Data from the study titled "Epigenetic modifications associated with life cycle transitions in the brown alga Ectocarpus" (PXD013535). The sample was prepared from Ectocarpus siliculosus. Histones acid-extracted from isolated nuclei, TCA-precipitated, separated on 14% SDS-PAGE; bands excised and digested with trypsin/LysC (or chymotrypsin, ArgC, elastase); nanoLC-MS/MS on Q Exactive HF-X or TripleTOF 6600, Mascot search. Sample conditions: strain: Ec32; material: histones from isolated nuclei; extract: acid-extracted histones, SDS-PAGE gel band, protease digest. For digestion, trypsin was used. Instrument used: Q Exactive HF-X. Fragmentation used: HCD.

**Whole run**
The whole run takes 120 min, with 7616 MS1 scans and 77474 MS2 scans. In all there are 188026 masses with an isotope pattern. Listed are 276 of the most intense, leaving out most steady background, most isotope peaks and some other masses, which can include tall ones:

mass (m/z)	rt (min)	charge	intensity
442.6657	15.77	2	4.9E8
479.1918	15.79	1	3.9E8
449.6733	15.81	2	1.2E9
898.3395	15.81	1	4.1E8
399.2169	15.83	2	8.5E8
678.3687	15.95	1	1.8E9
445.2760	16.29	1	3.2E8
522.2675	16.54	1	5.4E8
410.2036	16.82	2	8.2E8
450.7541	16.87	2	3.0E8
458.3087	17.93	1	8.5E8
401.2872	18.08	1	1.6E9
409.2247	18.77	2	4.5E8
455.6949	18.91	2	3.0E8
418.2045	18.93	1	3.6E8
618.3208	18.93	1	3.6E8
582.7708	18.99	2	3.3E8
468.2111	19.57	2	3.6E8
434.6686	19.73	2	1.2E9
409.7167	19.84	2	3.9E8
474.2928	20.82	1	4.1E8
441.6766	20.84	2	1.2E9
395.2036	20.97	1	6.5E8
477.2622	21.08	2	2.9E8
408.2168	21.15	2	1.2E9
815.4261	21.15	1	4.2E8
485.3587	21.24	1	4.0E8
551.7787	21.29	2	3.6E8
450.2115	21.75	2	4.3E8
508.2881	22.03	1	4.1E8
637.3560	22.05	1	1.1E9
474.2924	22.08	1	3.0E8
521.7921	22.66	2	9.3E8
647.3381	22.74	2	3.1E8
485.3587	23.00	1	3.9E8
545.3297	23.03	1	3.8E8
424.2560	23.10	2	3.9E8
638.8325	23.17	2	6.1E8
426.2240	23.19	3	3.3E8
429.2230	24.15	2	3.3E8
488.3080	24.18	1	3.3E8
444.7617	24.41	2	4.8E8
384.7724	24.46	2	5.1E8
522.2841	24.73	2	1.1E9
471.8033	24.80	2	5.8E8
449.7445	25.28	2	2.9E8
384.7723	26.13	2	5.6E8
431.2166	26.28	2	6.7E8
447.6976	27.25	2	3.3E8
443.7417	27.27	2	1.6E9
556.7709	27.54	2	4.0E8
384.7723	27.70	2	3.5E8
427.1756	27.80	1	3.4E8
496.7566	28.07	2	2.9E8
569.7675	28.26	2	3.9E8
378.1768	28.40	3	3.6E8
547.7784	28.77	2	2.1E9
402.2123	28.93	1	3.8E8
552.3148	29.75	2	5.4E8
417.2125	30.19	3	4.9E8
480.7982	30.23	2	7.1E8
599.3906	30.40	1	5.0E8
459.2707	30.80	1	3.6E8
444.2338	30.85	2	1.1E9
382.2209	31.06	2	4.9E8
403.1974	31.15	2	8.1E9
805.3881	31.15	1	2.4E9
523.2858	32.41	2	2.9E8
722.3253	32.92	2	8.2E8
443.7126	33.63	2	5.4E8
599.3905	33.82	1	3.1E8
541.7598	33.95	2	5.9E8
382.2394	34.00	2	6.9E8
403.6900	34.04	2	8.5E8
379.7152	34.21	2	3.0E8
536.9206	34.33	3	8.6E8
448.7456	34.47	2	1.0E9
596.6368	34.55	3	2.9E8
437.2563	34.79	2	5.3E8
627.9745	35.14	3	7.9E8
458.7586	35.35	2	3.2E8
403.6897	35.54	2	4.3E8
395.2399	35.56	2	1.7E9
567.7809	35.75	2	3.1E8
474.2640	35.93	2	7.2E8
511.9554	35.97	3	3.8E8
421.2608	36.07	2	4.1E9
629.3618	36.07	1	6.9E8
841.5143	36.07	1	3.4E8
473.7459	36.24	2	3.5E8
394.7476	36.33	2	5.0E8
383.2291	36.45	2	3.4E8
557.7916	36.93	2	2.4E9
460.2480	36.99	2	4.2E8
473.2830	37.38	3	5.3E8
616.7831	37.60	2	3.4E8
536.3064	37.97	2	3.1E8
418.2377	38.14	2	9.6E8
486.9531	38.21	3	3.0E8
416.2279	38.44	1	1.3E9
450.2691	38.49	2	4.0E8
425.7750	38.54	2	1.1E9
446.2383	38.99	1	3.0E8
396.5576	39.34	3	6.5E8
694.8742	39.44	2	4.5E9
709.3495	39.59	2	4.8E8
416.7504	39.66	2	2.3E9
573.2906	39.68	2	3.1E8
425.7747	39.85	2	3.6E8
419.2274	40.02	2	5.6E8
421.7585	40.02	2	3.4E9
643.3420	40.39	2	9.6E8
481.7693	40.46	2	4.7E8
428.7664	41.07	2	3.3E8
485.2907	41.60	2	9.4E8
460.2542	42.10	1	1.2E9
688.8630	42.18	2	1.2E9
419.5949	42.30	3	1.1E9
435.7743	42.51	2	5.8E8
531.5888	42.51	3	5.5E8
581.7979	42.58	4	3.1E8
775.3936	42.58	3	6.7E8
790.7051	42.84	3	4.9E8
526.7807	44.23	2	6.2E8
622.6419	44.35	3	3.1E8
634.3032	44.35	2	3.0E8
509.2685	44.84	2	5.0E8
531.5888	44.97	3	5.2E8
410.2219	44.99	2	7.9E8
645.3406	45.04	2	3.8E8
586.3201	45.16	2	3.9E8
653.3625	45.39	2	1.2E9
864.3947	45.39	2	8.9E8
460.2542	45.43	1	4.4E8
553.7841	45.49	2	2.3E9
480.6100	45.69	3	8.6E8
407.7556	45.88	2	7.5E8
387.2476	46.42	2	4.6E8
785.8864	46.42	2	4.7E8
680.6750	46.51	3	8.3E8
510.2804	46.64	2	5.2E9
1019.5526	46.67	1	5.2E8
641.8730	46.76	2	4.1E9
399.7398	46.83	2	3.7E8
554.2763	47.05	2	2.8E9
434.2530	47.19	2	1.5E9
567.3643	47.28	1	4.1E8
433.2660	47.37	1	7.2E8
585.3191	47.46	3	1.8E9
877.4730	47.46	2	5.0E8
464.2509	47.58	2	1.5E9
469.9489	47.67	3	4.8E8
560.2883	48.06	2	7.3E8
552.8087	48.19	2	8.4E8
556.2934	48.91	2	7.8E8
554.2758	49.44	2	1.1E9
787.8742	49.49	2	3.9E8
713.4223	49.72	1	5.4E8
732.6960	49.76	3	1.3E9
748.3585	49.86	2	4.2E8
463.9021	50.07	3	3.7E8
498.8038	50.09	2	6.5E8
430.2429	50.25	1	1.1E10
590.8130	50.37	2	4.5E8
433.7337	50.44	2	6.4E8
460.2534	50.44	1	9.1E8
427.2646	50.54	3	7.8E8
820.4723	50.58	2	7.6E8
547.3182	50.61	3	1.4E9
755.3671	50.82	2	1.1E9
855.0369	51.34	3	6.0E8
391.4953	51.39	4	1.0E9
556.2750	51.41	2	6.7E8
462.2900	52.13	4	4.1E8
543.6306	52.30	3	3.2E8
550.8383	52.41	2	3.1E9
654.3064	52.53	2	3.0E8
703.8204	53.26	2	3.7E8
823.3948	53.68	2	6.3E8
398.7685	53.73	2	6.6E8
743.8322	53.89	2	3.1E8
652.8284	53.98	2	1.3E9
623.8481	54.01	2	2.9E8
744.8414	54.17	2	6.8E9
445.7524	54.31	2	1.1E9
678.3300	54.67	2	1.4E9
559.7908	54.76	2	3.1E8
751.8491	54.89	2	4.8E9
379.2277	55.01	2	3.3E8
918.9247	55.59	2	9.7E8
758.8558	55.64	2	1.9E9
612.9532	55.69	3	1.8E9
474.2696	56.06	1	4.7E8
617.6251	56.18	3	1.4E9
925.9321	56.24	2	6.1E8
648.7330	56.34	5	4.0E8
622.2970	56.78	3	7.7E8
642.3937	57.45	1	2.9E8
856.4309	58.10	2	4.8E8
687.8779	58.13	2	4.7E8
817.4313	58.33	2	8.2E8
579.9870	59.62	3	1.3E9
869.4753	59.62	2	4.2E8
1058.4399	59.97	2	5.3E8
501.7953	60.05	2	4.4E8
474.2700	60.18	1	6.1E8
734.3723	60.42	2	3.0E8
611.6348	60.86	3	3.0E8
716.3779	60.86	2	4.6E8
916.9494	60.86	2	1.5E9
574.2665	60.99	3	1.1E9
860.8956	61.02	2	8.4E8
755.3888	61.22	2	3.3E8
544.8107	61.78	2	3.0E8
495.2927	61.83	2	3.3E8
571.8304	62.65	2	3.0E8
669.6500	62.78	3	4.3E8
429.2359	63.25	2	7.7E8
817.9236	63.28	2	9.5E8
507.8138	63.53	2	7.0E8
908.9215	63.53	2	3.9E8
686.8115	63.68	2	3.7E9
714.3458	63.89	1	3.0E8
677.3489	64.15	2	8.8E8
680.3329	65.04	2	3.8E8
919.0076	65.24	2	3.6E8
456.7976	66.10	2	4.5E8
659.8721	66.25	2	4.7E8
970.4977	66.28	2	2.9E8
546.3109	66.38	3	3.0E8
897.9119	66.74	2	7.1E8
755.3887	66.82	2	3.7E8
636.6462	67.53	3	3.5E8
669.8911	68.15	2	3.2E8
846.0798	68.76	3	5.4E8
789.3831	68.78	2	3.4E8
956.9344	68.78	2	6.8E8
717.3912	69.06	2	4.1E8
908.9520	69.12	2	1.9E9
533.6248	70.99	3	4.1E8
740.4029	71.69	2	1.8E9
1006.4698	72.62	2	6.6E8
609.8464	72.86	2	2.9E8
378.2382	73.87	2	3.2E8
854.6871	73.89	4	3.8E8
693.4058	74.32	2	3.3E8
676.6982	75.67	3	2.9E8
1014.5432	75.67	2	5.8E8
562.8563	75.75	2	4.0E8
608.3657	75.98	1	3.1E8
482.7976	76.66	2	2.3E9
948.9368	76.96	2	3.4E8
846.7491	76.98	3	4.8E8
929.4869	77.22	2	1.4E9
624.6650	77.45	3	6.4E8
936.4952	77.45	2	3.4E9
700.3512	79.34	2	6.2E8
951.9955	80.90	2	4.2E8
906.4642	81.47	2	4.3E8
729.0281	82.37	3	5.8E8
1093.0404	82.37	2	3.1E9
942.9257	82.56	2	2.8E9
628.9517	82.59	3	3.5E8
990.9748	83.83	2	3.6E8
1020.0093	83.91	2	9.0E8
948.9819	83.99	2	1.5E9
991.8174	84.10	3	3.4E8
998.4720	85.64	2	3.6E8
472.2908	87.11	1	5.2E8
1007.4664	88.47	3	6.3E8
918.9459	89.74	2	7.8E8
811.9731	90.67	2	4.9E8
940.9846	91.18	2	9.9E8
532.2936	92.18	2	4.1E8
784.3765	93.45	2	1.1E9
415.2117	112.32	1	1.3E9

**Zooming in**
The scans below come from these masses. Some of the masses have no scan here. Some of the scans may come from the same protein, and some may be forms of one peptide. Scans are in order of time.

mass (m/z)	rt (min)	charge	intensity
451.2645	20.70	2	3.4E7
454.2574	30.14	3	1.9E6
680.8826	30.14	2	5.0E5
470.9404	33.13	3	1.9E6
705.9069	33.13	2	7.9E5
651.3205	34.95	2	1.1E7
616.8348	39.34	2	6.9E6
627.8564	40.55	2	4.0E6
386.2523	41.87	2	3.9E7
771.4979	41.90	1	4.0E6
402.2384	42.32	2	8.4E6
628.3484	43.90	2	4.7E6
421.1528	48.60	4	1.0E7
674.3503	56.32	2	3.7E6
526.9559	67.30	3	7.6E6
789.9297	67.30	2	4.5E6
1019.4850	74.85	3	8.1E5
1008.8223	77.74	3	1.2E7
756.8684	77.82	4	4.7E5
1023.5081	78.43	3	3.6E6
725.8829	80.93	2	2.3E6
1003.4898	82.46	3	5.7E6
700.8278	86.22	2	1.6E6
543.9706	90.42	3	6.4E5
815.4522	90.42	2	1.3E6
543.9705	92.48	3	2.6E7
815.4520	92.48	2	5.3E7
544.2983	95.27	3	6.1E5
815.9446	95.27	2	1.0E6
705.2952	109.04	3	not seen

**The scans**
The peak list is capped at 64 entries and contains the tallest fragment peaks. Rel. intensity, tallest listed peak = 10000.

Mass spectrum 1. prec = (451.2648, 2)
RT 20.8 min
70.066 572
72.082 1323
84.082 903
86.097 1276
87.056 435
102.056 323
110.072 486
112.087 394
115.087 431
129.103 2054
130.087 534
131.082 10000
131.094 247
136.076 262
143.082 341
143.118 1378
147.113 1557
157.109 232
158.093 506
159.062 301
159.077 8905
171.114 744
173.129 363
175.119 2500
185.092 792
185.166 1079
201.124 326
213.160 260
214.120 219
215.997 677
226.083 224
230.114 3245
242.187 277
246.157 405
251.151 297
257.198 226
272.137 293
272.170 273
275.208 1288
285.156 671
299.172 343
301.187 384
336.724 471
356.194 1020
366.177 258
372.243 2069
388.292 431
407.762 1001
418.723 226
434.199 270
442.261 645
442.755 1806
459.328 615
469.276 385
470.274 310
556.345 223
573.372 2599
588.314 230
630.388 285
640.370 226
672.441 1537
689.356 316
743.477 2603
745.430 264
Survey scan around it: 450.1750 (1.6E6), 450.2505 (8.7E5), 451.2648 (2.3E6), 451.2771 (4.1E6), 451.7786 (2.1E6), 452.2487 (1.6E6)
Annotation: {"175.119": "y1+ +R", "630.388": "y6+", "745.430": "y7+ +D", "272.137": "b2+ +RD", "470.274": "b4+ +VV", "640.370": "b6+ +VA", "157.109": "y1-H2O+", "158.093": "y1-NH3+", "442.261": "parent-H2O++", "442.755": "parent-NH3++", "72.082": "imm. V", "112.087": "imm. R-NH3"}
Candidate peptides:
  RDVVVASR (85%)
Likely interfering peptide: SAAVNALKK, 2+, precursor 451.28. Ions: y1+ 147.113, b2+ 159.077, b3+ 230.114, y2+ 275.208, y3+ 388.292, y4+ 459.328, y5+ 573.372, y6+ 672.441, y7+ 743.477

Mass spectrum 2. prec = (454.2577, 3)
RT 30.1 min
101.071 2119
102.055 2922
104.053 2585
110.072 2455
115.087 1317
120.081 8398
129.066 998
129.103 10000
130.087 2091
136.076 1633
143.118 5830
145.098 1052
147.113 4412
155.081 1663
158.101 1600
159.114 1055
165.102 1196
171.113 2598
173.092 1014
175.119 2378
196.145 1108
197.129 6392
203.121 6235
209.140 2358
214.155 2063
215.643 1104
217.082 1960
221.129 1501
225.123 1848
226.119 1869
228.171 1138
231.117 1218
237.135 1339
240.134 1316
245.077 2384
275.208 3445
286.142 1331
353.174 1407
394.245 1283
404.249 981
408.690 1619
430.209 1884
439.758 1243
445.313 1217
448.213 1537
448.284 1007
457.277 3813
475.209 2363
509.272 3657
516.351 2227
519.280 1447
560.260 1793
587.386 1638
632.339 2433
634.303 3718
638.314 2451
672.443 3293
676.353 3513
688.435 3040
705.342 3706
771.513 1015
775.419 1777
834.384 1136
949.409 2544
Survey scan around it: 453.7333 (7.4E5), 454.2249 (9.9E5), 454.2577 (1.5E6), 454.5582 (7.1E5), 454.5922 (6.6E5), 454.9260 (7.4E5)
Annotation: {"147.113": "y1+ +K", "275.208": "y2+ +K", "445.313": "y4+ +AV", "516.351": "y5+ +A", "587.386": "y6+ +A", "688.435": "y7+ +T", "457.277": "y9++ +PQ", "129.103": "y1-H2O+", "130.087": "y1-NH3+", "430.209": "b4-H2O+", "101.071": "a1+", "120.081": "imm. F"}
Candidate peptides:
  QAFTPQTAAAVKK (99%)
Likely interfering peptide: QLGLDEADDEKK, 3+, precursor 454.22. Ions: y3+ 404.249, y4+ 519.280, y5+ 634.303, y6+ 705.342, y7+ 834.384, y8+ 949.409

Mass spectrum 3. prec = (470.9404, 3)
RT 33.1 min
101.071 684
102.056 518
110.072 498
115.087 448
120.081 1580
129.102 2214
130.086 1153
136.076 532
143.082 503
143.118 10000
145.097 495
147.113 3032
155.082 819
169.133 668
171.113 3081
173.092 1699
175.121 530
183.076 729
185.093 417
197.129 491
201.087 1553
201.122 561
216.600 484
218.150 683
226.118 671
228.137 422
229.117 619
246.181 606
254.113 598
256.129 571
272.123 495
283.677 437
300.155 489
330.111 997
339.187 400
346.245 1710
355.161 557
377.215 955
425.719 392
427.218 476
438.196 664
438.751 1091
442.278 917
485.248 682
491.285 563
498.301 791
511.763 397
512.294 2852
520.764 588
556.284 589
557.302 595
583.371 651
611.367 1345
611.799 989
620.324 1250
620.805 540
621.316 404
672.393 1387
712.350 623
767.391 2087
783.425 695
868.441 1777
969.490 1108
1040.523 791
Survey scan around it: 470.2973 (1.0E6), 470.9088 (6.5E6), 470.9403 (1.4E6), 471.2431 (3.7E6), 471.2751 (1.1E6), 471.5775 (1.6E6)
Annotation: {"147.113": "y1+ +K", "246.181": "y2+ +V", "672.393": "y6+", "228.137": "b4++", "512.294": "b5+ +G", "611.367": "b6+ +V", "129.102": "y1-H2O+", "130.086": "y1-NH3+", "783.425": "y7-NH3+", "583.371": "a6+", "101.071": "imm. Q", "102.056": "imm. E"}
Candidate peptides:
  RLANGVQPTEVVK (99%)

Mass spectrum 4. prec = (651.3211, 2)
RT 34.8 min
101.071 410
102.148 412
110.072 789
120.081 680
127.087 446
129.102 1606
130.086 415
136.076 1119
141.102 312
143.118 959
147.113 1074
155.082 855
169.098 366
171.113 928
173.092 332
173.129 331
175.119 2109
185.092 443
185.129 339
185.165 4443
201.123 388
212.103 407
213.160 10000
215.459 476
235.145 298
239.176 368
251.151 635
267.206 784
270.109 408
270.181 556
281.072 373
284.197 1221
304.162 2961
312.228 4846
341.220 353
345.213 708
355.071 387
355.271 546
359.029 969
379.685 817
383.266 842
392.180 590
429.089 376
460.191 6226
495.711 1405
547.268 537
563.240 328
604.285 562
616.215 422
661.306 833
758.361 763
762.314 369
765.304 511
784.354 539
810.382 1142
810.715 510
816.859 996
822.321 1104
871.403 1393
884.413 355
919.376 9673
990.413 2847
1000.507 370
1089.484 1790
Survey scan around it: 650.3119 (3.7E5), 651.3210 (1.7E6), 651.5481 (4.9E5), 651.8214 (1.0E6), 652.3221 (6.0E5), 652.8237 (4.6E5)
Annotation: {"175.119": "y1+ +R", "304.162": "y2+ +E", "563.240": "y5+ +GSD", "765.304": "y7+ +DS", "822.321": "y8+ +G", "919.376": "y9+ +P", "460.191": "y9++", "990.413": "y10+ +A", "495.711": "y10++", "1089.484": "y11+ +V", "213.160": "b2+ +VL", "312.228": "b3+ +V", "383.266": "b4+ +A", "185.165": "a2+", "355.271": "a4+", "127.087": "PG-CO internal", "141.102": "AP-CO internal", "143.118": "VA-CO internal", "155.082": "PG internal", "169.098": "AP internal", "171.113": "VA internal", "270.109": "PGD internal", "284.197": "LVA internal"}
Candidate peptides:
  VLVAPGDSGSDER (99%)

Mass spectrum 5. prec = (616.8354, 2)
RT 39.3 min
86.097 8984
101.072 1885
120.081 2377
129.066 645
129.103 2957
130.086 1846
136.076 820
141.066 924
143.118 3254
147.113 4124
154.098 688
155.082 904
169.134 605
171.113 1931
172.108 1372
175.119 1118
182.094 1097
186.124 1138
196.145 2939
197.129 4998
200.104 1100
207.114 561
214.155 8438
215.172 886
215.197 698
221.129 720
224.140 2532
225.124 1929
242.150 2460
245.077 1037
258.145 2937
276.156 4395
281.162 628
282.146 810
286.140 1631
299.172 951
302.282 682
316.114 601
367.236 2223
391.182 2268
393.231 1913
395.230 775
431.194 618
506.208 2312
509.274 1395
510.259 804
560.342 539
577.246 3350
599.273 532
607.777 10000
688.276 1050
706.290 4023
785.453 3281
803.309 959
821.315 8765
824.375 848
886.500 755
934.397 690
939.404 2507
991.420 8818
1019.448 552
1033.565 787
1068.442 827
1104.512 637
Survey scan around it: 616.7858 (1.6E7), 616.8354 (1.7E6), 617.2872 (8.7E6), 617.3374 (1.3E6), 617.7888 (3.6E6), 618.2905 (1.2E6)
Compared with scan 2, this peptide measures about 128.10 Da lighter. Recurring here: scan 2's y1+. Shifted by that mass, divided by the ion's charge: that scan's y7+ to 560.342 (y6+ here), y9++ to 393.231 (y8++ here).
Annotation: {"147.113": "y1+ +K", "560.342": "y6+", "785.453": "y8+ +PQ", "393.231": "y8++", "886.500": "y9+ +T", "1033.565": "y10+ +F", "200.104": "b2+ +QA", "129.103": "y1-H2O+", "130.086": "y1-NH3+", "182.094": "b2-H2O+", "431.194": "b4-NH3+", "101.072": "a1+", "172.108": "a2+", "120.081": "imm. F"}
Candidate peptides:
  QAFTPQTAAAVK (90%)
Likely interfering peptide: QLGLDEADDEK, 2+, precursor 616.79. Ions: b2+ 242.150, y2+ 276.156, b3+ 299.172, y3+ 391.182, y4+ 506.208, y5+ 577.246, y6+ 706.290, y7+ 821.315, y8+ 934.397, y9+ 991.420, y10+ 1104.512

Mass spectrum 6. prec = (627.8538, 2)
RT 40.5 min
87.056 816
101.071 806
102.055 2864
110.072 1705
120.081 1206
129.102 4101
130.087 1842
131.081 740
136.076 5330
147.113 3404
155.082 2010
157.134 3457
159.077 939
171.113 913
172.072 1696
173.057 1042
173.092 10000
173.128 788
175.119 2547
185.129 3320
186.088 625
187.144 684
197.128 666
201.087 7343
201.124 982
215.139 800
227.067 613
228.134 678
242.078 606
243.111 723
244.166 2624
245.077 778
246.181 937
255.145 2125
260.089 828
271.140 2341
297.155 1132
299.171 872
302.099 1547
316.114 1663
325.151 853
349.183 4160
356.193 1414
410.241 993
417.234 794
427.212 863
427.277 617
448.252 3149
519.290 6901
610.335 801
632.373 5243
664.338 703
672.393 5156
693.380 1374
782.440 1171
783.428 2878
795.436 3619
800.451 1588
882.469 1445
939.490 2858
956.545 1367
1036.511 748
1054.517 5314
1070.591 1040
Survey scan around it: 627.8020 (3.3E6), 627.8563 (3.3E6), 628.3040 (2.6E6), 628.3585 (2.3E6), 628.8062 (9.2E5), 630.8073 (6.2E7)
Against scan 3, this peptide measures about 156.11 Da lighter. Shared peaks include scan 3's y1+, y2+ and y6+. Moved by the same mass: that scan's b5+ to 356.193 (b4+ here).
Annotation: {"147.113": "y1+ +K", "246.181": "y2+ +V", "672.393": "y6+", "800.451": "y7+ +Q", "956.545": "y9+ +GV", "1070.591": "y10+ +N", "185.129": "b2+ +LA", "299.171": "b3+ +N", "356.193": "b4+ +G", "129.102": "y1-H2O+", "130.087": "y1-NH3+", "782.440": "y7-H2O+", "783.428": "y7-NH3+", "157.134": "a2+", "243.111": "ANG internal", "271.140": "NGV internal", "87.056": "imm. N", "101.071": "imm. Q", "102.055": "imm. E"}
Candidate peptides:
  LANGVQPTEVVK (99%)
Likely interfering peptide: AEDGSYLAVSSR, 2+, precursor 627.80. Ions: y1+ 175.119, b2+ 201.087, b3+ 316.114, y3+ 349.183, y4+ 448.252, y5+ 519.290, y6+ 632.373, y7+ 795.436, y8+ 882.469, y9+ 939.490, y10+ 1054.517

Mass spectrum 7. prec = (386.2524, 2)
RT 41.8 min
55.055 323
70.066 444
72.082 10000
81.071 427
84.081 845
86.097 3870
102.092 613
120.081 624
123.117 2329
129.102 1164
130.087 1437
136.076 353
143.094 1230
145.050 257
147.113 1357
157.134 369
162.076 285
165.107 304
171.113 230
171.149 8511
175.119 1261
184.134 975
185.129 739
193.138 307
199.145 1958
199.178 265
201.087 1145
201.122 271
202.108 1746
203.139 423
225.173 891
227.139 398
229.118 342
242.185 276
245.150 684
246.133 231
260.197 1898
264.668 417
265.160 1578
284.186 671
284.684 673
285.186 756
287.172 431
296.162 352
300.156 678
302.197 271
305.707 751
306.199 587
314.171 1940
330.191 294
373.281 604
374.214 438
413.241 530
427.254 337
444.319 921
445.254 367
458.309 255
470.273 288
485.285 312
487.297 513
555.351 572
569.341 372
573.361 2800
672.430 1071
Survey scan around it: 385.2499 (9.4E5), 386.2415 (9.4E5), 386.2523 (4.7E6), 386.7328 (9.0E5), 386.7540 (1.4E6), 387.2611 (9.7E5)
Annotation: {"147.113": "y1+ +K", "260.197": "y2+ +L", "373.281": "y3+ +L", "444.319": "y4+ +A", "573.361": "y5+ +E", "672.430": "y6+ +V", "199.145": "b2+ +VV", "129.102": "y1-H2O+", "130.087": "y1-NH3+", "242.185": "y2-H2O+", "555.351": "y5-H2O+", "171.149": "a2+", "157.134": "AL-CO internal", "185.129": "AL internal", "201.087": "EA internal", "201.122": "VE-CO internal", "229.118": "VE internal", "296.162": "EAL-H2O internal", "300.156": "VEA internal", "314.171": "EAL internal", "413.241": "VEAL internal", "427.254": "EALL internal", "72.082": "imm. V", "84.081": "imm. K-NH3", "86.097": "imm. L/I"}
Candidate peptides:
  VVEALLK (95%)

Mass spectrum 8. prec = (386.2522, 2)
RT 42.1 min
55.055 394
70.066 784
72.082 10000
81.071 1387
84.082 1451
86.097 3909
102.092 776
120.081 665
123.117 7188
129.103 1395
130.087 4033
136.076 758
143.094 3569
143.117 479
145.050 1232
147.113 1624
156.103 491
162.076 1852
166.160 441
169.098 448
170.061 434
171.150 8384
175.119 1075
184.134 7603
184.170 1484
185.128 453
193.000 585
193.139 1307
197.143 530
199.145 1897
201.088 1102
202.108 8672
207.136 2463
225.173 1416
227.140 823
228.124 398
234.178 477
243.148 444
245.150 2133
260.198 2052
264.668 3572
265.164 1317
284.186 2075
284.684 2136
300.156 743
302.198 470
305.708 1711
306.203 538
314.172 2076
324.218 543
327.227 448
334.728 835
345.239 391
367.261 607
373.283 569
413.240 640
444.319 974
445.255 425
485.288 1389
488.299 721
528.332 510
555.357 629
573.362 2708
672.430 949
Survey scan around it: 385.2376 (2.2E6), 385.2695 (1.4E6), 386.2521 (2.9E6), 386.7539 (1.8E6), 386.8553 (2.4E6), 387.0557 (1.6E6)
Same precursor as scan 7 and at about the same time. Shared peaks include that scan's b2+, y1+, y2+, y3+, y4+, y5+ and y6+.
Annotation: {"147.113": "y1+ +K", "260.198": "y2+ +L", "373.283": "y3+ +L", "444.319": "y4+ +A", "573.362": "y5+ +E", "672.430": "y6+ +V", "199.145": "b2+ +VV", "129.103": "y1-H2O+", "130.087": "y1-NH3+", "555.357": "y5-H2O+", "171.150": "a2+", "300.156": "VEA internal", "314.172": "EAL internal", "413.240": "VEAL internal", "72.082": "imm. V", "84.082": "imm. K-NH3", "86.097": "imm. L/I"}
Candidate peptides:
  VVEALLK (95%)

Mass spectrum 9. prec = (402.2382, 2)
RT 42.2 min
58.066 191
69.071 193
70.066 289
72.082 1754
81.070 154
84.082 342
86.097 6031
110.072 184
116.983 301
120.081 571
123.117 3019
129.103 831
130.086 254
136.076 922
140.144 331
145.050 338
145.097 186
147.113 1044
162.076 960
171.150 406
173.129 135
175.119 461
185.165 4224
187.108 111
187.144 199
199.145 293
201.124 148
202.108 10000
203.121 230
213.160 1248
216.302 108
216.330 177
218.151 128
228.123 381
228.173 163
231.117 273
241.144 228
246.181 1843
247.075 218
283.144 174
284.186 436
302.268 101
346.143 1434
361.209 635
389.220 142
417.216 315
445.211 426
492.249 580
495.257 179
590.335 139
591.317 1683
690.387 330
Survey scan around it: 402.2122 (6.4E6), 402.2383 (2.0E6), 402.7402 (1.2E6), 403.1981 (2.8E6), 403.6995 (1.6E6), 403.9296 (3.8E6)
Annotation: {"147.113": "y1+ +K", "246.181": "y2+ +V", "361.209": "y3+ +D", "492.249": "y4+ +M", "591.317": "y5+ +V", "690.387": "y6+ +V", "213.160": "b2+ +IV", "129.103": "y1-H2O+", "130.086": "y1-NH3+", "228.173": "y2-H2O+", "185.165": "a2+", "171.150": "VV-CO internal", "199.145": "VV internal", "203.121": "VM-CO internal", "231.117": "VM internal", "247.075": "MD internal", "346.143": "VMD internal", "445.211": "VVMD internal", "72.082": "imm. V", "84.082": "imm. K-NH3", "86.097": "imm. L/I"}
Candidate peptides:
  IVVMDVK (99%)

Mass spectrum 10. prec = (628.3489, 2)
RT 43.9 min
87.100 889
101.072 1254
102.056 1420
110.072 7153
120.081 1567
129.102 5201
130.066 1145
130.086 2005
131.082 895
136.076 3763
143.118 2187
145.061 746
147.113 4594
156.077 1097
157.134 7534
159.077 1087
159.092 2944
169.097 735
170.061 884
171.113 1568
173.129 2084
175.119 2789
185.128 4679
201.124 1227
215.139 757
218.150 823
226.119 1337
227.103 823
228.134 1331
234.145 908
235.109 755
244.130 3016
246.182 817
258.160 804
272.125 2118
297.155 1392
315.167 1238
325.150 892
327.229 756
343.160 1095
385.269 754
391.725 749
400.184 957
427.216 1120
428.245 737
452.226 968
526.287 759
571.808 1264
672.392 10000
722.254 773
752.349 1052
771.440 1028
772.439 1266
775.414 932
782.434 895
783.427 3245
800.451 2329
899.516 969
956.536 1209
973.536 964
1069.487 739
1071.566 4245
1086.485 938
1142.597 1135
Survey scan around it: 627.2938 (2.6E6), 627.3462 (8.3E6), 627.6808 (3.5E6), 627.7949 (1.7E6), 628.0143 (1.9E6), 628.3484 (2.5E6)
Relative to scan 6, the neutral mass is about 0.99 Da heavier. The peaks in common include that scan's b2+, y1+, y2+, y6+, y7+ and y9+. Shifted by that mass: that scan's y10+ to 1071.566.
Annotation: {"147.113": "y1+ +K", "246.182": "y2+ +V", "672.392": "y6+", "800.451": "y7+ +Q", "899.516": "y8+ +V", "956.536": "y9+ +G", "1071.566": "y10+ +N[Deamidated]", "1142.597": "y11+ +A", "571.808": "y11++", "185.128": "b2+ +LA", "129.102": "y1-H2O+", "130.086": "y1-NH3+", "782.434": "y7-H2O+", "783.427": "y7-NH3+", "391.725": "y7-H2O++", "157.134": "a2+", "272.125": "N[Deamidated]GV internal", "343.160": "AN[Deamidated]GV internal", "400.184": "N[Deamidated]GVQ internal", "427.216": "PTEV internal", "526.287": "PTEVV internal", "101.072": "imm. Q", "102.056": "imm. E"}
Candidate peptides:
  LAN[Deamidated]GVQPTEVVK (99%)

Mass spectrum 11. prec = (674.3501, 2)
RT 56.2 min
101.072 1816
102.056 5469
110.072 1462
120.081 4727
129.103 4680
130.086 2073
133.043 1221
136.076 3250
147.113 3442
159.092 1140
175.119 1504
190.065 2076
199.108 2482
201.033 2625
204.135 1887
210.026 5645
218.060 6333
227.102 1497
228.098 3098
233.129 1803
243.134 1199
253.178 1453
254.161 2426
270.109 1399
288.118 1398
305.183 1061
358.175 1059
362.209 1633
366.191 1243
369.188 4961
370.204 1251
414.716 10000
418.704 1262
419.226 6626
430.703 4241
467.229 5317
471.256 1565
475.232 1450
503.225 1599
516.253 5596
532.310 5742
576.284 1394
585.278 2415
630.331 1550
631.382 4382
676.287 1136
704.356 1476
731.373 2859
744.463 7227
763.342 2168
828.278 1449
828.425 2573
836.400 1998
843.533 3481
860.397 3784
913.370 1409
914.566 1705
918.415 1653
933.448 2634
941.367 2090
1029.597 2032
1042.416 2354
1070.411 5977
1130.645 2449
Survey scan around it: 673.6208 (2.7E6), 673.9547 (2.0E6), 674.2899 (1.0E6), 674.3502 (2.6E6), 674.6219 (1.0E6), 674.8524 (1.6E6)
Annotation: {"147.113": "y1+ +K", "204.135": "y2+ +G", "305.183": "y3+ +T", "419.226": "y5+ +GG", "532.310": "y6+ +L", "631.382": "y7+ +V", "744.463": "y8+ +L", "843.533": "y9+ +V", "914.566": "y10+ +A", "1029.597": "y11+ +D", "1130.645": "y12+ +T", "218.060": "b2+ +GC[Carbamidomethyl]", "129.103": "y1-H2O+", "130.086": "y1-NH3+", "190.065": "a2+", "270.109": "TDA-H2O internal", "288.118": "TDA internal", "133.043": "imm. C(cam)"}
Candidate peptides:
  GC[Carbamidomethyl]TDAVLVLGGTGK (99%)

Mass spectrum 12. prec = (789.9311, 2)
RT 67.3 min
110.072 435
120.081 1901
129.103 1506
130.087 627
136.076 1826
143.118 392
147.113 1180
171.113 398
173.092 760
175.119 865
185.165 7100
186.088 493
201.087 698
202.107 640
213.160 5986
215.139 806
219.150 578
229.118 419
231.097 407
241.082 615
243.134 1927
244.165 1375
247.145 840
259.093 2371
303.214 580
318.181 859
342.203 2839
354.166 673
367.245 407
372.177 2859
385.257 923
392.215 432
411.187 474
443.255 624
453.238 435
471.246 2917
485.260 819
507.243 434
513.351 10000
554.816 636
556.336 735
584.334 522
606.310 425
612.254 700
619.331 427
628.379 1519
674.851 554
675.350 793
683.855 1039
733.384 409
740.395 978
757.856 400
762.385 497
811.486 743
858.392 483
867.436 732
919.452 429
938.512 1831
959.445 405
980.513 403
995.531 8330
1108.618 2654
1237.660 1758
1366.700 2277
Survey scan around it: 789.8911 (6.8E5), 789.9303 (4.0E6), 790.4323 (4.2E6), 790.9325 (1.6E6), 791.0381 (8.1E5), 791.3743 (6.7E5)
Annotation: {"147.113": "y1+ +K", "303.214": "y2+ +R", "513.351": "y4+ +PI", "628.379": "y5+ +D", "938.512": "y7+ +FY", "995.531": "y8+ +G", "1108.618": "y9+ +L", "554.816": "y9++", "1237.660": "y10+ +E", "619.331": "y10++", "1366.700": "y11+ +E", "683.855": "y11++", "740.395": "y12++ +L", "213.160": "b2+ +VL", "342.203": "b3+ +E", "471.246": "b4+ +E", "584.334": "b5+ +L", "129.103": "y1-H2O+", "130.087": "y1-NH3+", "674.851": "y11-H2O++", "453.238": "b4-H2O+", "185.165": "a2+", "556.336": "a5+", "143.118": "LG-CO internal", "171.113": "LG internal", "215.139": "LE-CO internal", "231.097": "EE-CO internal", "241.082": "EE-H2O internal", "243.134": "LE internal", "259.093": "EE internal", "318.181": "LGF internal", "354.166": "LEE-H2O internal", "367.245": "PIR internal", "372.177": "LEE internal", "485.260": "LEEL internal", "120.081": "imm. F", "136.076": "imm. Y", "675.350": "y11-H2O++ isotope"}
Candidate peptides:
  VLEELGFYDPIRK (99%)

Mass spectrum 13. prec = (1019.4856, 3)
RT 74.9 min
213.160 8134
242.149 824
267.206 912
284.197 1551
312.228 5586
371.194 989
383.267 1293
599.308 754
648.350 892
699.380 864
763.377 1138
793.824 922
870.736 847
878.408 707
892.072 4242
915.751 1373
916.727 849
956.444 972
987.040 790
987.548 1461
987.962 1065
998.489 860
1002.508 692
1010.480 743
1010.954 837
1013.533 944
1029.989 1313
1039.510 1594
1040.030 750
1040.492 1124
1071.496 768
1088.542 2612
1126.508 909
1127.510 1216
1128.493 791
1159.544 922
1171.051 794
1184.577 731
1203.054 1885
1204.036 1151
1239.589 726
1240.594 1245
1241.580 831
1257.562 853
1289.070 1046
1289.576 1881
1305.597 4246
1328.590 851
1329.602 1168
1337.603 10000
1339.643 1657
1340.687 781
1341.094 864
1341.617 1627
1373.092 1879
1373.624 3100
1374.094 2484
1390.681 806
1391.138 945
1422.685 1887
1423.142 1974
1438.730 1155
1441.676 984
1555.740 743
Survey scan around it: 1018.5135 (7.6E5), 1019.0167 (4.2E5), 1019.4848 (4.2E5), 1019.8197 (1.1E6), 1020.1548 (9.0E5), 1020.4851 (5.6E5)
Annotation: {"648.350": "y6+", "763.377": "y7+ +D", "878.408": "y8+ +D", "1088.542": "y10+ +PL", "1029.989": "y19++", "1159.544": "y22++ +GSD", "1203.054": "y23++ +S", "1289.070": "y25++ +GD", "1337.603": "y26++ +P", "1373.092": "y27++ +A", "915.751": "y27+++", "213.160": "b2+ +VL", "312.228": "b3+ +V", "383.267": "b4+ +A", "998.489": "b11+", "1127.510": "b12+ +E", "1441.676": "b29++", "699.380": "y7-CH4SO+", "1171.051": "y23-CH4SO++", "1305.597": "y26-CH4SO++", "1328.590": "y26-H2O++", "284.197": "LVA internal", "1289.576": "y25++ isotope"}
Candidate peptides:
  VLVAPGDSGSDERGPGGAW[Dioxidation]QPLDDVIM[Oxidation]GGR (35%)

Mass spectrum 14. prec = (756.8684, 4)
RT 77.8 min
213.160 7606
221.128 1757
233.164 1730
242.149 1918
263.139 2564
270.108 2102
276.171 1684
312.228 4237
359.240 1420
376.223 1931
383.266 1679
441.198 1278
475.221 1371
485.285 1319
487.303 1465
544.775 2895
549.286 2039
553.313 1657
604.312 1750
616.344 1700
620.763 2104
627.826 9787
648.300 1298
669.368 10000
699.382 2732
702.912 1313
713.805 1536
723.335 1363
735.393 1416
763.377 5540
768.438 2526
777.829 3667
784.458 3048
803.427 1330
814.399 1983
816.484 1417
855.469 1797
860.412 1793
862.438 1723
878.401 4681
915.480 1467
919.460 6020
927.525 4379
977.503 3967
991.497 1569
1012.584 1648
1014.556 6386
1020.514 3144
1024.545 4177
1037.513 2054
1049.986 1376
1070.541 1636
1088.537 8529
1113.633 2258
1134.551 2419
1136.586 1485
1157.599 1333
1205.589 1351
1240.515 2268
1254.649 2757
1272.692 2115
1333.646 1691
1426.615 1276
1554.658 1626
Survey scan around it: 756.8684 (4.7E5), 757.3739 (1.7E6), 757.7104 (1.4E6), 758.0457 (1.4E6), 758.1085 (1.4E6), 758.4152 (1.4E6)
Compared with scan 4, this peptide measures about 1722.82 Da heavier. Recurring here: scan 4's b2+, b3+ and b4+.
Annotation: {"549.286": "y5+", "763.377": "y7+ +DV", "878.401": "y8+ +D", "991.497": "y9+ +L", "1088.537": "y10+ +P", "544.775": "y10++", "213.160": "b2+ +VL", "312.228": "b3+ +V", "383.266": "b4+ +A", "485.285": "y5-CH4SO+", "699.382": "y7-CH4SO+", "1024.545": "y10-CH4SO+", "1070.541": "y10-H2O+", "270.108": "PGD internal", "441.198": "PLDD internal", "475.221": "DVIM[Oxidation] internal"}
Candidate peptides:
  VLVAPGDSGSDERGPGGAWQPLDDVIM[Oxidation]GGR (90%)
Likely interfering peptide: VDYTLMTIGAANTGVM[Oxidation]EQALR, 3+, precursor 757.38. Ions: y3+ 359.240, y5+ 616.344, b6+ 723.335, y9+ 1020.514, y10+ 1134.551, y11+ 1205.589, y13+ 1333.646

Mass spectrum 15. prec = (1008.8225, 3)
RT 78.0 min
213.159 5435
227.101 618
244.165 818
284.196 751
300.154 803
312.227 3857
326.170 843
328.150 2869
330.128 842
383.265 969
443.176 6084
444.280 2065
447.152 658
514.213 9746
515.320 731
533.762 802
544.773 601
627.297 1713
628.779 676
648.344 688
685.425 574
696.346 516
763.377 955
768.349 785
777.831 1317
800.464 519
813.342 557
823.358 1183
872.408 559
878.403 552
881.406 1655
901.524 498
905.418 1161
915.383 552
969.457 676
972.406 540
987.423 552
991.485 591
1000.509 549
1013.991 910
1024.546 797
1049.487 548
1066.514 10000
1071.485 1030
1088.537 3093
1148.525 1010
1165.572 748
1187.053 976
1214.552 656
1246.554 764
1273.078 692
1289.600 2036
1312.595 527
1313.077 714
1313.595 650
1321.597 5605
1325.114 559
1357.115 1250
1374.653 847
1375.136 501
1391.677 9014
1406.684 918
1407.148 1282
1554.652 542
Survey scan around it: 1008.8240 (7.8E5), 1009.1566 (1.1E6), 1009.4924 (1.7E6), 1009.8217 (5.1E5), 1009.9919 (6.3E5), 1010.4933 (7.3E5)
Same neutral mass as scan 14, at another charge and at about the same time. Recurring here: scan 14's b2+, b3+, b4+, y7+, y8+, y9+, y10+ and y10++.
Annotation: {"648.344": "y6+", "763.377": "y7+ +D", "878.403": "y8+ +D", "991.485": "y9+ +L", "1088.537": "y10+ +P", "544.773": "y10++", "1013.991": "y19++", "1187.053": "y23++", "1273.078": "y25++ +GD", "1321.597": "y26++ +P", "1357.115": "y27++ +A", "213.159": "b2+ +VL", "312.227": "b3+ +V", "383.265": "b4+ +A", "1024.546": "y10-CH4SO+", "1289.600": "y26-CH4SO++", "1312.595": "y26-H2O++", "1313.077": "y26-NH3++", "1325.114": "y27-CH4SO++", "284.196": "LVA internal", "326.170": "PLD internal", "330.128": "DDV internal"}
Candidate peptides:
  VLVAPGDSGSDERGPGGAWQPLDDVIM[Oxidation]GGR (90%)

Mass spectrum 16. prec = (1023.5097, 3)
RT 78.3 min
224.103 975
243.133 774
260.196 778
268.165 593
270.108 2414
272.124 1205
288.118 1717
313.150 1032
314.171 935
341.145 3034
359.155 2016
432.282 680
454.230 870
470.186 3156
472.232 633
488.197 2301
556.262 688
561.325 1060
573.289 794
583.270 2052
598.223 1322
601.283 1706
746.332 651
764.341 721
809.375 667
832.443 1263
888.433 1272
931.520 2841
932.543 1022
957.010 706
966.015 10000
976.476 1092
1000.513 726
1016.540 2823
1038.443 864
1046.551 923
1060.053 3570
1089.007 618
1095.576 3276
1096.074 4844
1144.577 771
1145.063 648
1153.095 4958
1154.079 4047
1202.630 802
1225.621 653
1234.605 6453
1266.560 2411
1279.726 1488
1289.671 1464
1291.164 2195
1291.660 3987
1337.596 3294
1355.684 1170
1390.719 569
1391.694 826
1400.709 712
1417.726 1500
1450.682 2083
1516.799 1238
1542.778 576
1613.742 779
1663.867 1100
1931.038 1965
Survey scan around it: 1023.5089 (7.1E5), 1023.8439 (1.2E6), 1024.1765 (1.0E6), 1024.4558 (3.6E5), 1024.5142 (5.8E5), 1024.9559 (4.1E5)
Annotation: {"260.196": "y2+ +LK", "432.282": "y4+ +AT", "561.325": "y5+ +E", "832.443": "y7+ +RD", "931.520": "y8+ +V", "1046.551": "y9+ +D", "1202.630": "y11+ +GV", "1289.671": "y12+ +S", "1417.726": "y13+ +Q", "1516.799": "y14+ +V", "1663.867": "y15+ +F", "1931.038": "y18+ +PGL", "966.015": "y18++", "1016.540": "y19++ +T", "1060.053": "y20++ +S", "1095.576": "y21++ +A", "1153.095": "y22++ +D", "1234.605": "y23++ +Y", "1291.164": "y24++ +L", "1355.684": "y25++ +E", "288.118": "b3+ +ESA", "359.155": "b4+ +A", "488.197": "b5+ +E", "601.283": "b6+ +L", "764.341": "b7+ +Y", "1400.709": "y13-NH3+", "957.010": "y18-H2O++", "1144.577": "y22-NH3++", "1225.621": "y23-H2O++", "270.108": "b3-H2O+", "341.145": "b4-H2O+", "470.186": "b5-H2O+", "583.270": "b6-H2O+", "746.332": "b7-H2O+", "573.289": "a6+", "243.133": "EL internal", "268.165": "PGL internal", "272.124": "AAE internal", "314.171": "AEL internal", "1096.074": "y21++ isotope", "1291.660": "y24++ isotope"}
Candidate peptides:
  ESAAELYDASTPGLFVQSGVDVRDEATLK (99%)

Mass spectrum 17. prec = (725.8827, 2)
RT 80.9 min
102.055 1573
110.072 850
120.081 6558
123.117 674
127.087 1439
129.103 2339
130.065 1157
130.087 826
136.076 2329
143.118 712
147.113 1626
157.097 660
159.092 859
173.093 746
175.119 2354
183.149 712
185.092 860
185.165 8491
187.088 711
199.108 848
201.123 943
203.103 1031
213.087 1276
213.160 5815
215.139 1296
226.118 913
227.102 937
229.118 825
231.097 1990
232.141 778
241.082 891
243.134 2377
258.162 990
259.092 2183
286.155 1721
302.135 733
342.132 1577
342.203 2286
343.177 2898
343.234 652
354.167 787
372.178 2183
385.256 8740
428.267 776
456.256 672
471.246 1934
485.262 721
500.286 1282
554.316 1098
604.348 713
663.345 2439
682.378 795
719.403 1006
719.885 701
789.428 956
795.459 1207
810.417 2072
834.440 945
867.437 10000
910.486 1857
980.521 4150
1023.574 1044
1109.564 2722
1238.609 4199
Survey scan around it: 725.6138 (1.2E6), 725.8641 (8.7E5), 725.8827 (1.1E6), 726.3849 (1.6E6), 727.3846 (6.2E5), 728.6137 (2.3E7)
Compared with scan 12, this peptide measures about 128.10 Da lighter. Shared peaks include scan 12's b2+, b3+ and b4+. Moved by the same mass: that scan's y2+ to 175.119 (y1+ here), y4+ to 385.256 (y3+ here), y5+ to 500.286 (y4+ here), y7+ to 810.417 (y6+ here), y8+ to 867.437 (y7+ here).
Annotation: {"175.119": "y1+ +R", "385.256": "y3+ +PI", "500.286": "y4+ +D", "663.345": "y5+ +Y", "810.417": "y6+ +F", "867.437": "y7+ +G", "980.521": "y8+ +L", "1109.564": "y9+ +E", "1238.609": "y10+ +E", "213.160": "b2+ +VL", "342.203": "b3+ +E", "471.246": "b4+ +E", "185.165": "a2+", "185.092": "DP-CO internal", "213.087": "DP internal", "215.139": "LE-CO internal", "231.097": "EE-CO internal", "241.082": "EE-H2O internal", "243.134": "LE internal", "259.092": "EE internal", "354.167": "LEE-H2O internal", "372.178": "LEE internal", "485.262": "LEEL internal", "102.055": "imm. E", "120.081": "imm. F", "136.076": "imm. Y"}
Candidate peptides:
  VLEELGFYDPIR (99%)

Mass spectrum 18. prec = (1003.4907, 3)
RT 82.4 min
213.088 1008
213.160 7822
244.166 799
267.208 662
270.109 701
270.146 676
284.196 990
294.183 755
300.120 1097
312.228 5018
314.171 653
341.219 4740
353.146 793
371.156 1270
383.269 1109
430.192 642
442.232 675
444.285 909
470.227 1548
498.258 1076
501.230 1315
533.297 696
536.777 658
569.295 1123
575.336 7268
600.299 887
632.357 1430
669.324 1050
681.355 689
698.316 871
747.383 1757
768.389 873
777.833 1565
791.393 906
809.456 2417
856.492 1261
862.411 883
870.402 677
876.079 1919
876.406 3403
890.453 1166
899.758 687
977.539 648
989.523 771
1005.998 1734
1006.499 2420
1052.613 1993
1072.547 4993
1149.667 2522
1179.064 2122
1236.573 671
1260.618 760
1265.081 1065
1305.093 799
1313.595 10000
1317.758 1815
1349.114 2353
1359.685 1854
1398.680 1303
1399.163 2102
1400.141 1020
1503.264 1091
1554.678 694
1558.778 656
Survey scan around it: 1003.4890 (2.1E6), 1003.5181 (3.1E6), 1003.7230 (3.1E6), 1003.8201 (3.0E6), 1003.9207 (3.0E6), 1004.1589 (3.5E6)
Against scan 14, the neutral mass is about 15.99 Da lighter. The peaks in common include that scan's b2+, b3+ and b4+. Moved by the same mass, divided by the ion's charge: scan 14's y7+ to 747.383, y8+ to 862.411, y10+ to 1072.547, y10++ to 536.777.
Annotation: {"632.357": "y6+", "747.383": "y7+ +D", "862.411": "y8+ +D", "1072.547": "y10+ +PL", "536.777": "y10++", "1005.998": "y19++", "1179.064": "y23++", "1236.573": "y24++ +D", "1265.081": "y25++ +G", "1313.595": "y26++ +P", "1349.114": "y27++ +A", "213.160": "b2+ +VL", "312.228": "b3+ +V", "383.269": "b4+ +A", "1305.093": "y26-NH3++", "270.109": "PGD internal", "284.196": "LVA internal", "1006.499": "y19++ isotope"}
Candidate peptides:
  VLVAPGDSGSDERGPGGAWQPLDDVIMGGR (90%)

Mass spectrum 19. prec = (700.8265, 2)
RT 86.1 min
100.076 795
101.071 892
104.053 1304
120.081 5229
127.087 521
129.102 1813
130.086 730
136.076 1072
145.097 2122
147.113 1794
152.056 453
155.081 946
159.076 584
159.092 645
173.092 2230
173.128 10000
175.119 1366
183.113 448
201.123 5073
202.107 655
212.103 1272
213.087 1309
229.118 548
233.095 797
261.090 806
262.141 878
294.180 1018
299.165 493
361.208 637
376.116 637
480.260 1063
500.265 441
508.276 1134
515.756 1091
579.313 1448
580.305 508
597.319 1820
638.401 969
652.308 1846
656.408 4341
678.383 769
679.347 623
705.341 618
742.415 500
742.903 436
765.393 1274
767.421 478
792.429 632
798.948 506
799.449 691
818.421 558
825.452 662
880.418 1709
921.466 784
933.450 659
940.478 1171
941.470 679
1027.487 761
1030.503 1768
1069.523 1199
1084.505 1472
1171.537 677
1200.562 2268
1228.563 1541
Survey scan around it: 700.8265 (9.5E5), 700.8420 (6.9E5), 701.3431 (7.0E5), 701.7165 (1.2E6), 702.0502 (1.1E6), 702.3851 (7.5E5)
Annotation: {"147.113": "y1+ +K", "294.180": "y2+ +F", "480.260": "y3+ +W", "652.308": "y5+ +GD", "765.393": "y6+ +L", "880.418": "y7+ +D", "1027.487": "y8+ +F", "1084.505": "y9+ +G", "1171.537": "y10+ +S", "1228.563": "y11+ +G", "173.092": "b2+ +AT", "129.102": "y1-H2O+", "130.086": "y1-NH3+", "155.081": "b2-H2O+", "212.103": "b3-H2O+", "145.097": "a2+", "120.081": "imm. F", "159.092": "imm. W"}
Candidate peptides:
  ATGSGFDLGDWFK (99%)

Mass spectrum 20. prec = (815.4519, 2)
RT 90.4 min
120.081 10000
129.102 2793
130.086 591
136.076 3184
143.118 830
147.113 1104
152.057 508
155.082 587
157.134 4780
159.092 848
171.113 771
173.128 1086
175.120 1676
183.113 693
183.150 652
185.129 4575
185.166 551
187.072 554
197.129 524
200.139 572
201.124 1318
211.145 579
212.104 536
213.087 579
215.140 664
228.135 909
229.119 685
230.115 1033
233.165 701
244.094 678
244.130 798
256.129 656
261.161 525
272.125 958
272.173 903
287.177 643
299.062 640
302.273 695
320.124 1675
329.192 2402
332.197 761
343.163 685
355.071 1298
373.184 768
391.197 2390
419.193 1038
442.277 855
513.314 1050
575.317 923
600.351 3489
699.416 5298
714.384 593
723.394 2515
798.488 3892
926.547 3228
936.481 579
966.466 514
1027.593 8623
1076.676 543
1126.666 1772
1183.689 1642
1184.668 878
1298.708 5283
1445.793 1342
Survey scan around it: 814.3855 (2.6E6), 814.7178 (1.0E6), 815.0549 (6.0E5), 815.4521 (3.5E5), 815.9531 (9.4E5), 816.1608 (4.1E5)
Annotation: {"175.120": "y1+ +R", "272.173": "y2+ +P", "329.192": "y3+ +G", "442.277": "y4+ +L", "513.314": "y5+ +A", "600.351": "y6+ +S", "699.416": "y7+ +V", "798.488": "y8+ +V", "926.547": "y9+ +Q", "1027.593": "y10+ +T", "1126.666": "y11+ +V", "1183.689": "y12+ +G", "1298.708": "y13+ +D", "1445.793": "y14+ +F", "723.394": "y14++", "185.129": "b2+ +AL", "332.197": "b3+ +F", "714.384": "y14-H2O++", "157.134": "a2+", "143.118": "LG-CO internal", "155.082": "GP internal", "171.113": "LG internal", "173.128": "VT-CO internal", "183.113": "VT-H2O internal", "200.139": "QV-CO internal", "201.124": "VT internal", "212.104": "TQ-H2O internal", "228.135": "QV internal", "230.115": "TQ internal", "233.165": "LF-CO internal", "261.161": "LF internal", "272.125": "DGV internal", "320.124": "FDG internal", "419.193": "FDGV internal", "120.081": "imm. F"}
Candidate peptides:
  ALFDGVTQVVSALGPR (99%)

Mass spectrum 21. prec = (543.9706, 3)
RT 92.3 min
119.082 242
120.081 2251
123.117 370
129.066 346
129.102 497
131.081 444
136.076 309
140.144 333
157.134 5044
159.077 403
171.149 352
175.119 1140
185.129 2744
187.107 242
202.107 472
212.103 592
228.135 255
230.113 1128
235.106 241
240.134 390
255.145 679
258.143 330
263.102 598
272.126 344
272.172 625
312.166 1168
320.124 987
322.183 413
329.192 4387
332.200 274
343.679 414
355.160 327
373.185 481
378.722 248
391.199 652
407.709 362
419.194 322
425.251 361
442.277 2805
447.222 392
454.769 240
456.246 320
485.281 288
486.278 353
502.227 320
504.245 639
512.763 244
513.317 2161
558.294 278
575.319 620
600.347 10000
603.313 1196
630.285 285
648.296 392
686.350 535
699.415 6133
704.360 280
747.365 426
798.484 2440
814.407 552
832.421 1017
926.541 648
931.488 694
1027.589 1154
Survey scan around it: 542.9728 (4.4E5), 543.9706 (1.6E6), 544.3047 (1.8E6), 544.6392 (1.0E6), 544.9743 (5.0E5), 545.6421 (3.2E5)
Same neutral mass as scan 20, in a different charge state, but 2 min later. Shared peaks include scan 20's y3+, y4+, y5+, y6+, y7+, y8+, y9+ and y10+.
Annotation: {"175.119": "y1+ +R", "272.172": "y2+ +P", "329.192": "y3+ +G", "442.277": "y4+ +L", "513.317": "y5+ +A", "600.347": "y6+ +S", "699.415": "y7+ +V", "798.484": "y8+ +V", "926.541": "y9+ +Q", "1027.589": "y10+ +T", "185.129": "b2+ +AL", "332.200": "b3+ +F", "447.222": "b4+ +D", "504.245": "b5+ +G", "603.313": "b6+ +V", "704.360": "b7+ +T", "832.421": "b8+ +Q", "931.488": "b9+ +V", "255.145": "y2-NH3+", "312.166": "y3-NH3+", "425.251": "y4-NH3+", "454.769": "y9-H2O++", "686.350": "b7-H2O+", "814.407": "b8-H2O+", "157.134": "a2+", "575.319": "a6+", "131.081": "SA-CO internal", "159.077": "SA internal", "187.107": "VS internal", "212.103": "TQ-H2O internal", "228.135": "QV internal", "230.113": "TQ internal", "235.106": "FD-CO internal", "240.134": "GVT-H2O internal", "258.143": "GVT internal", "263.102": "FD internal", "272.126": "DGV internal", "320.124": "FDG internal", "419.194": "FDGV internal", "120.081": "imm. F"}
Candidate peptides:
  ALFDGVTQVVSALGPR (99%)

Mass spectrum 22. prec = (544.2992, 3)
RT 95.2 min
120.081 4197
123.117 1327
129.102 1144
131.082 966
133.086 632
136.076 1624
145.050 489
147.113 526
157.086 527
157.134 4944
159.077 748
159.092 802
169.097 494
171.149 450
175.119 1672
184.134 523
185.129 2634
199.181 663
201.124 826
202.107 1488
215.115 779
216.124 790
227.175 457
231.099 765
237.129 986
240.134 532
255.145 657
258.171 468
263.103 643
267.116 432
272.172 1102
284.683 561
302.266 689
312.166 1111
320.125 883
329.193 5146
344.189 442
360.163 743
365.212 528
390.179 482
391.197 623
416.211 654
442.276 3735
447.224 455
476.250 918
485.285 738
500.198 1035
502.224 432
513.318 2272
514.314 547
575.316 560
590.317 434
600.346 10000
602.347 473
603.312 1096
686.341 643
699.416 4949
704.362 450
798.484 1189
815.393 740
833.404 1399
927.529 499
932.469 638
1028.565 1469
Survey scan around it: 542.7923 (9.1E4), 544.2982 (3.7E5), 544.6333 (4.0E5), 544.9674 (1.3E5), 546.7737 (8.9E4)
Relative to scan 21, the neutral mass is about 0.99 Da heavier. Shared peaks include that scan's y1+, y2+, y3+, y4+, y5+, y6+, y7+ and y8+. Shifted by that mass: that scan's b8+ to 833.404, b9+ to 932.469, y9+ to 927.529, y10+ to 1028.565.
Annotation: {"175.119": "y1+ +R", "272.172": "y2+ +P", "329.193": "y3+ +G", "442.276": "y4+ +L", "513.318": "y5+ +A", "600.346": "y6+ +S", "699.416": "y7+ +V", "798.484": "y8+ +V", "927.529": "y9+ +Q[Deamidated]", "1028.565": "y10+ +T", "185.129": "b2+ +AL", "447.224": "b4+ +FD", "603.312": "b6+ +GV", "704.362": "b7+ +T", "833.404": "b8+ +Q[Deamidated]", "932.469": "b9+ +V", "255.145": "y2-NH3+", "312.166": "y3-NH3+", "815.393": "b8-H2O+", "157.134": "a2+", "575.316": "a6+", "131.082": "SA-CO internal", "159.077": "SA internal", "201.124": "VT internal", "231.099": "TQ[Deamidated] internal", "263.103": "FD internal", "320.125": "FDG internal", "120.081": "imm. F"}
Candidate peptides:
  ALFDGVTQ[Deamidated]VVSALGPR (99%)

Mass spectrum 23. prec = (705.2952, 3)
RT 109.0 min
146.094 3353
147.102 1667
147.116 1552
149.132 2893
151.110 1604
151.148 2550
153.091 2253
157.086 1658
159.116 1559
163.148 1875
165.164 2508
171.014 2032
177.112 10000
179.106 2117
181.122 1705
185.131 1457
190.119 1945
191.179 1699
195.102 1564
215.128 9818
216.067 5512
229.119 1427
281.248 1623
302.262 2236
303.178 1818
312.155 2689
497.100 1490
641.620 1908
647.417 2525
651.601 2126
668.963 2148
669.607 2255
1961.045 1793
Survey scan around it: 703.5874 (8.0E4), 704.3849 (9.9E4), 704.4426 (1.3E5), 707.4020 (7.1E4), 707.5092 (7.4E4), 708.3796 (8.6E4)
Annotation: none
Candidate peptides: no peptide assigned

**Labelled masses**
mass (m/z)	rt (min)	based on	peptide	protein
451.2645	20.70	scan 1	RDVVVASR	NADH:ubiquinone oxidoreductase complex I (D8LEE1)
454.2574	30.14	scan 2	QAFTPQTAAAVKK	NADH:ubiquinone oxidoreductase complex I (D8LEE1)
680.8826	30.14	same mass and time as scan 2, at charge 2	QAFTPQTAAAVKK	NADH:ubiquinone oxidoreductase complex I (D8LEE1)
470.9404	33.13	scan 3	RLANGVQPTEVVK	rps16
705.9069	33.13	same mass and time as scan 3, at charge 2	RLANGVQPTEVVK	rps16
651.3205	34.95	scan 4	VLVAPGDSGSDER	NADH:ubiquinone oxidoreductase complex I (D8LEE1)
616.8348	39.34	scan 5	QAFTPQTAAAVK	NADH:ubiquinone oxidoreductase complex I (D8LEE1)
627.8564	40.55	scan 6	LANGVQPTEVVK	rps16
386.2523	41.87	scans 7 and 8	VVEALLK	NADH:ubiquinone oxidoreductase complex I (D8LEE1)
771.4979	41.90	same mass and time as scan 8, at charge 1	VVEALLK	NADH:ubiquinone oxidoreductase complex I (D8LEE1)
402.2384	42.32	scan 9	IVVMDVK	rps16
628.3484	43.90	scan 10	LAN[Deamidated]GVQPTEVVK	rps16
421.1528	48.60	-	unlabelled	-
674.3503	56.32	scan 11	GC[Carbamidomethyl]TDAVLVLGGTGK	NADH:ubiquinone oxidoreductase complex I (D8LEE1)
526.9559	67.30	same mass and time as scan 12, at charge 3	VLEELGFYDPIRK	rps16
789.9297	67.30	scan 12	VLEELGFYDPIRK	rps16
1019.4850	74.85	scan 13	VLVAPGDSGSDERGPGGAW[Dioxidation]QPLDDVIM[Oxidation]GGR (only a guess)	NADH:ubiquinone oxidoreductase complex I (D8LEE1), if the peptide is right
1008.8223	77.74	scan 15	VLVAPGDSGSDERGPGGAWQPLDDVIM[Oxidation]GGR	NADH:ubiquinone oxidoreductase complex I (D8LEE1)
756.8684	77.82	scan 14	VLVAPGDSGSDERGPGGAWQPLDDVIM[Oxidation]GGR	NADH:ubiquinone oxidoreductase complex I (D8LEE1)
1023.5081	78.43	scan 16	ESAAELYDASTPGLFVQSGVDVRDEATLK	NADH:ubiquinone oxidoreductase complex I (D8LEE1)
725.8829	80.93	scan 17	VLEELGFYDPIR	rps16
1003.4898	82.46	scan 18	VLVAPGDSGSDERGPGGAWQPLDDVIMGGR	NADH:ubiquinone oxidoreductase complex I (D8LEE1)
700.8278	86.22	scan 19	ATGSGFDLGDWFK	NADH:ubiquinone oxidoreductase complex I (D8LEE1)
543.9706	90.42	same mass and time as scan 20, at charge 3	ALFDGVTQVVSALGPR	NADH:ubiquinone oxidoreductase complex I (D8LEE1)
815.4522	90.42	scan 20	ALFDGVTQVVSALGPR	NADH:ubiquinone oxidoreductase complex I (D8LEE1)
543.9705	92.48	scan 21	ALFDGVTQVVSALGPR	NADH:ubiquinone oxidoreductase complex I (D8LEE1)
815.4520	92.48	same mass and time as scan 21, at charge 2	ALFDGVTQVVSALGPR	NADH:ubiquinone oxidoreductase complex I (D8LEE1)
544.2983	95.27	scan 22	ALFDGVTQ[Deamidated]VVSALGPR	NADH:ubiquinone oxidoreductase complex I (D8LEE1)
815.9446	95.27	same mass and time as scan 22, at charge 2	ALFDGVTQ[Deamidated]VVSALGPR	NADH:ubiquinone oxidoreductase complex I (D8LEE1)
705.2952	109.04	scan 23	unlabelled	-

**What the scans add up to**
- Scans 1, 2, 4, 5, 7, 8, 11, 14, 15, 16, 18, 19, 20, 21 and 22: 10 peptides of NADH:ubiquinone oxidoreductase complex I (Esi_0013_0187, D8LEE1). These scans cover residues 49-74, 91-104, 109-115, 118-125, 128-156, 159-174 and 217-246 of its 603 residues. Scan 13 may belong here too.
- Scans 3, 6, 9, 10, 12 and 17: 5 peptides of Small ribosomal subunit protein bS16c (rps16, D1J702). These scans cover residues 19-25, 32-44 and 56-68 of its 77 residues.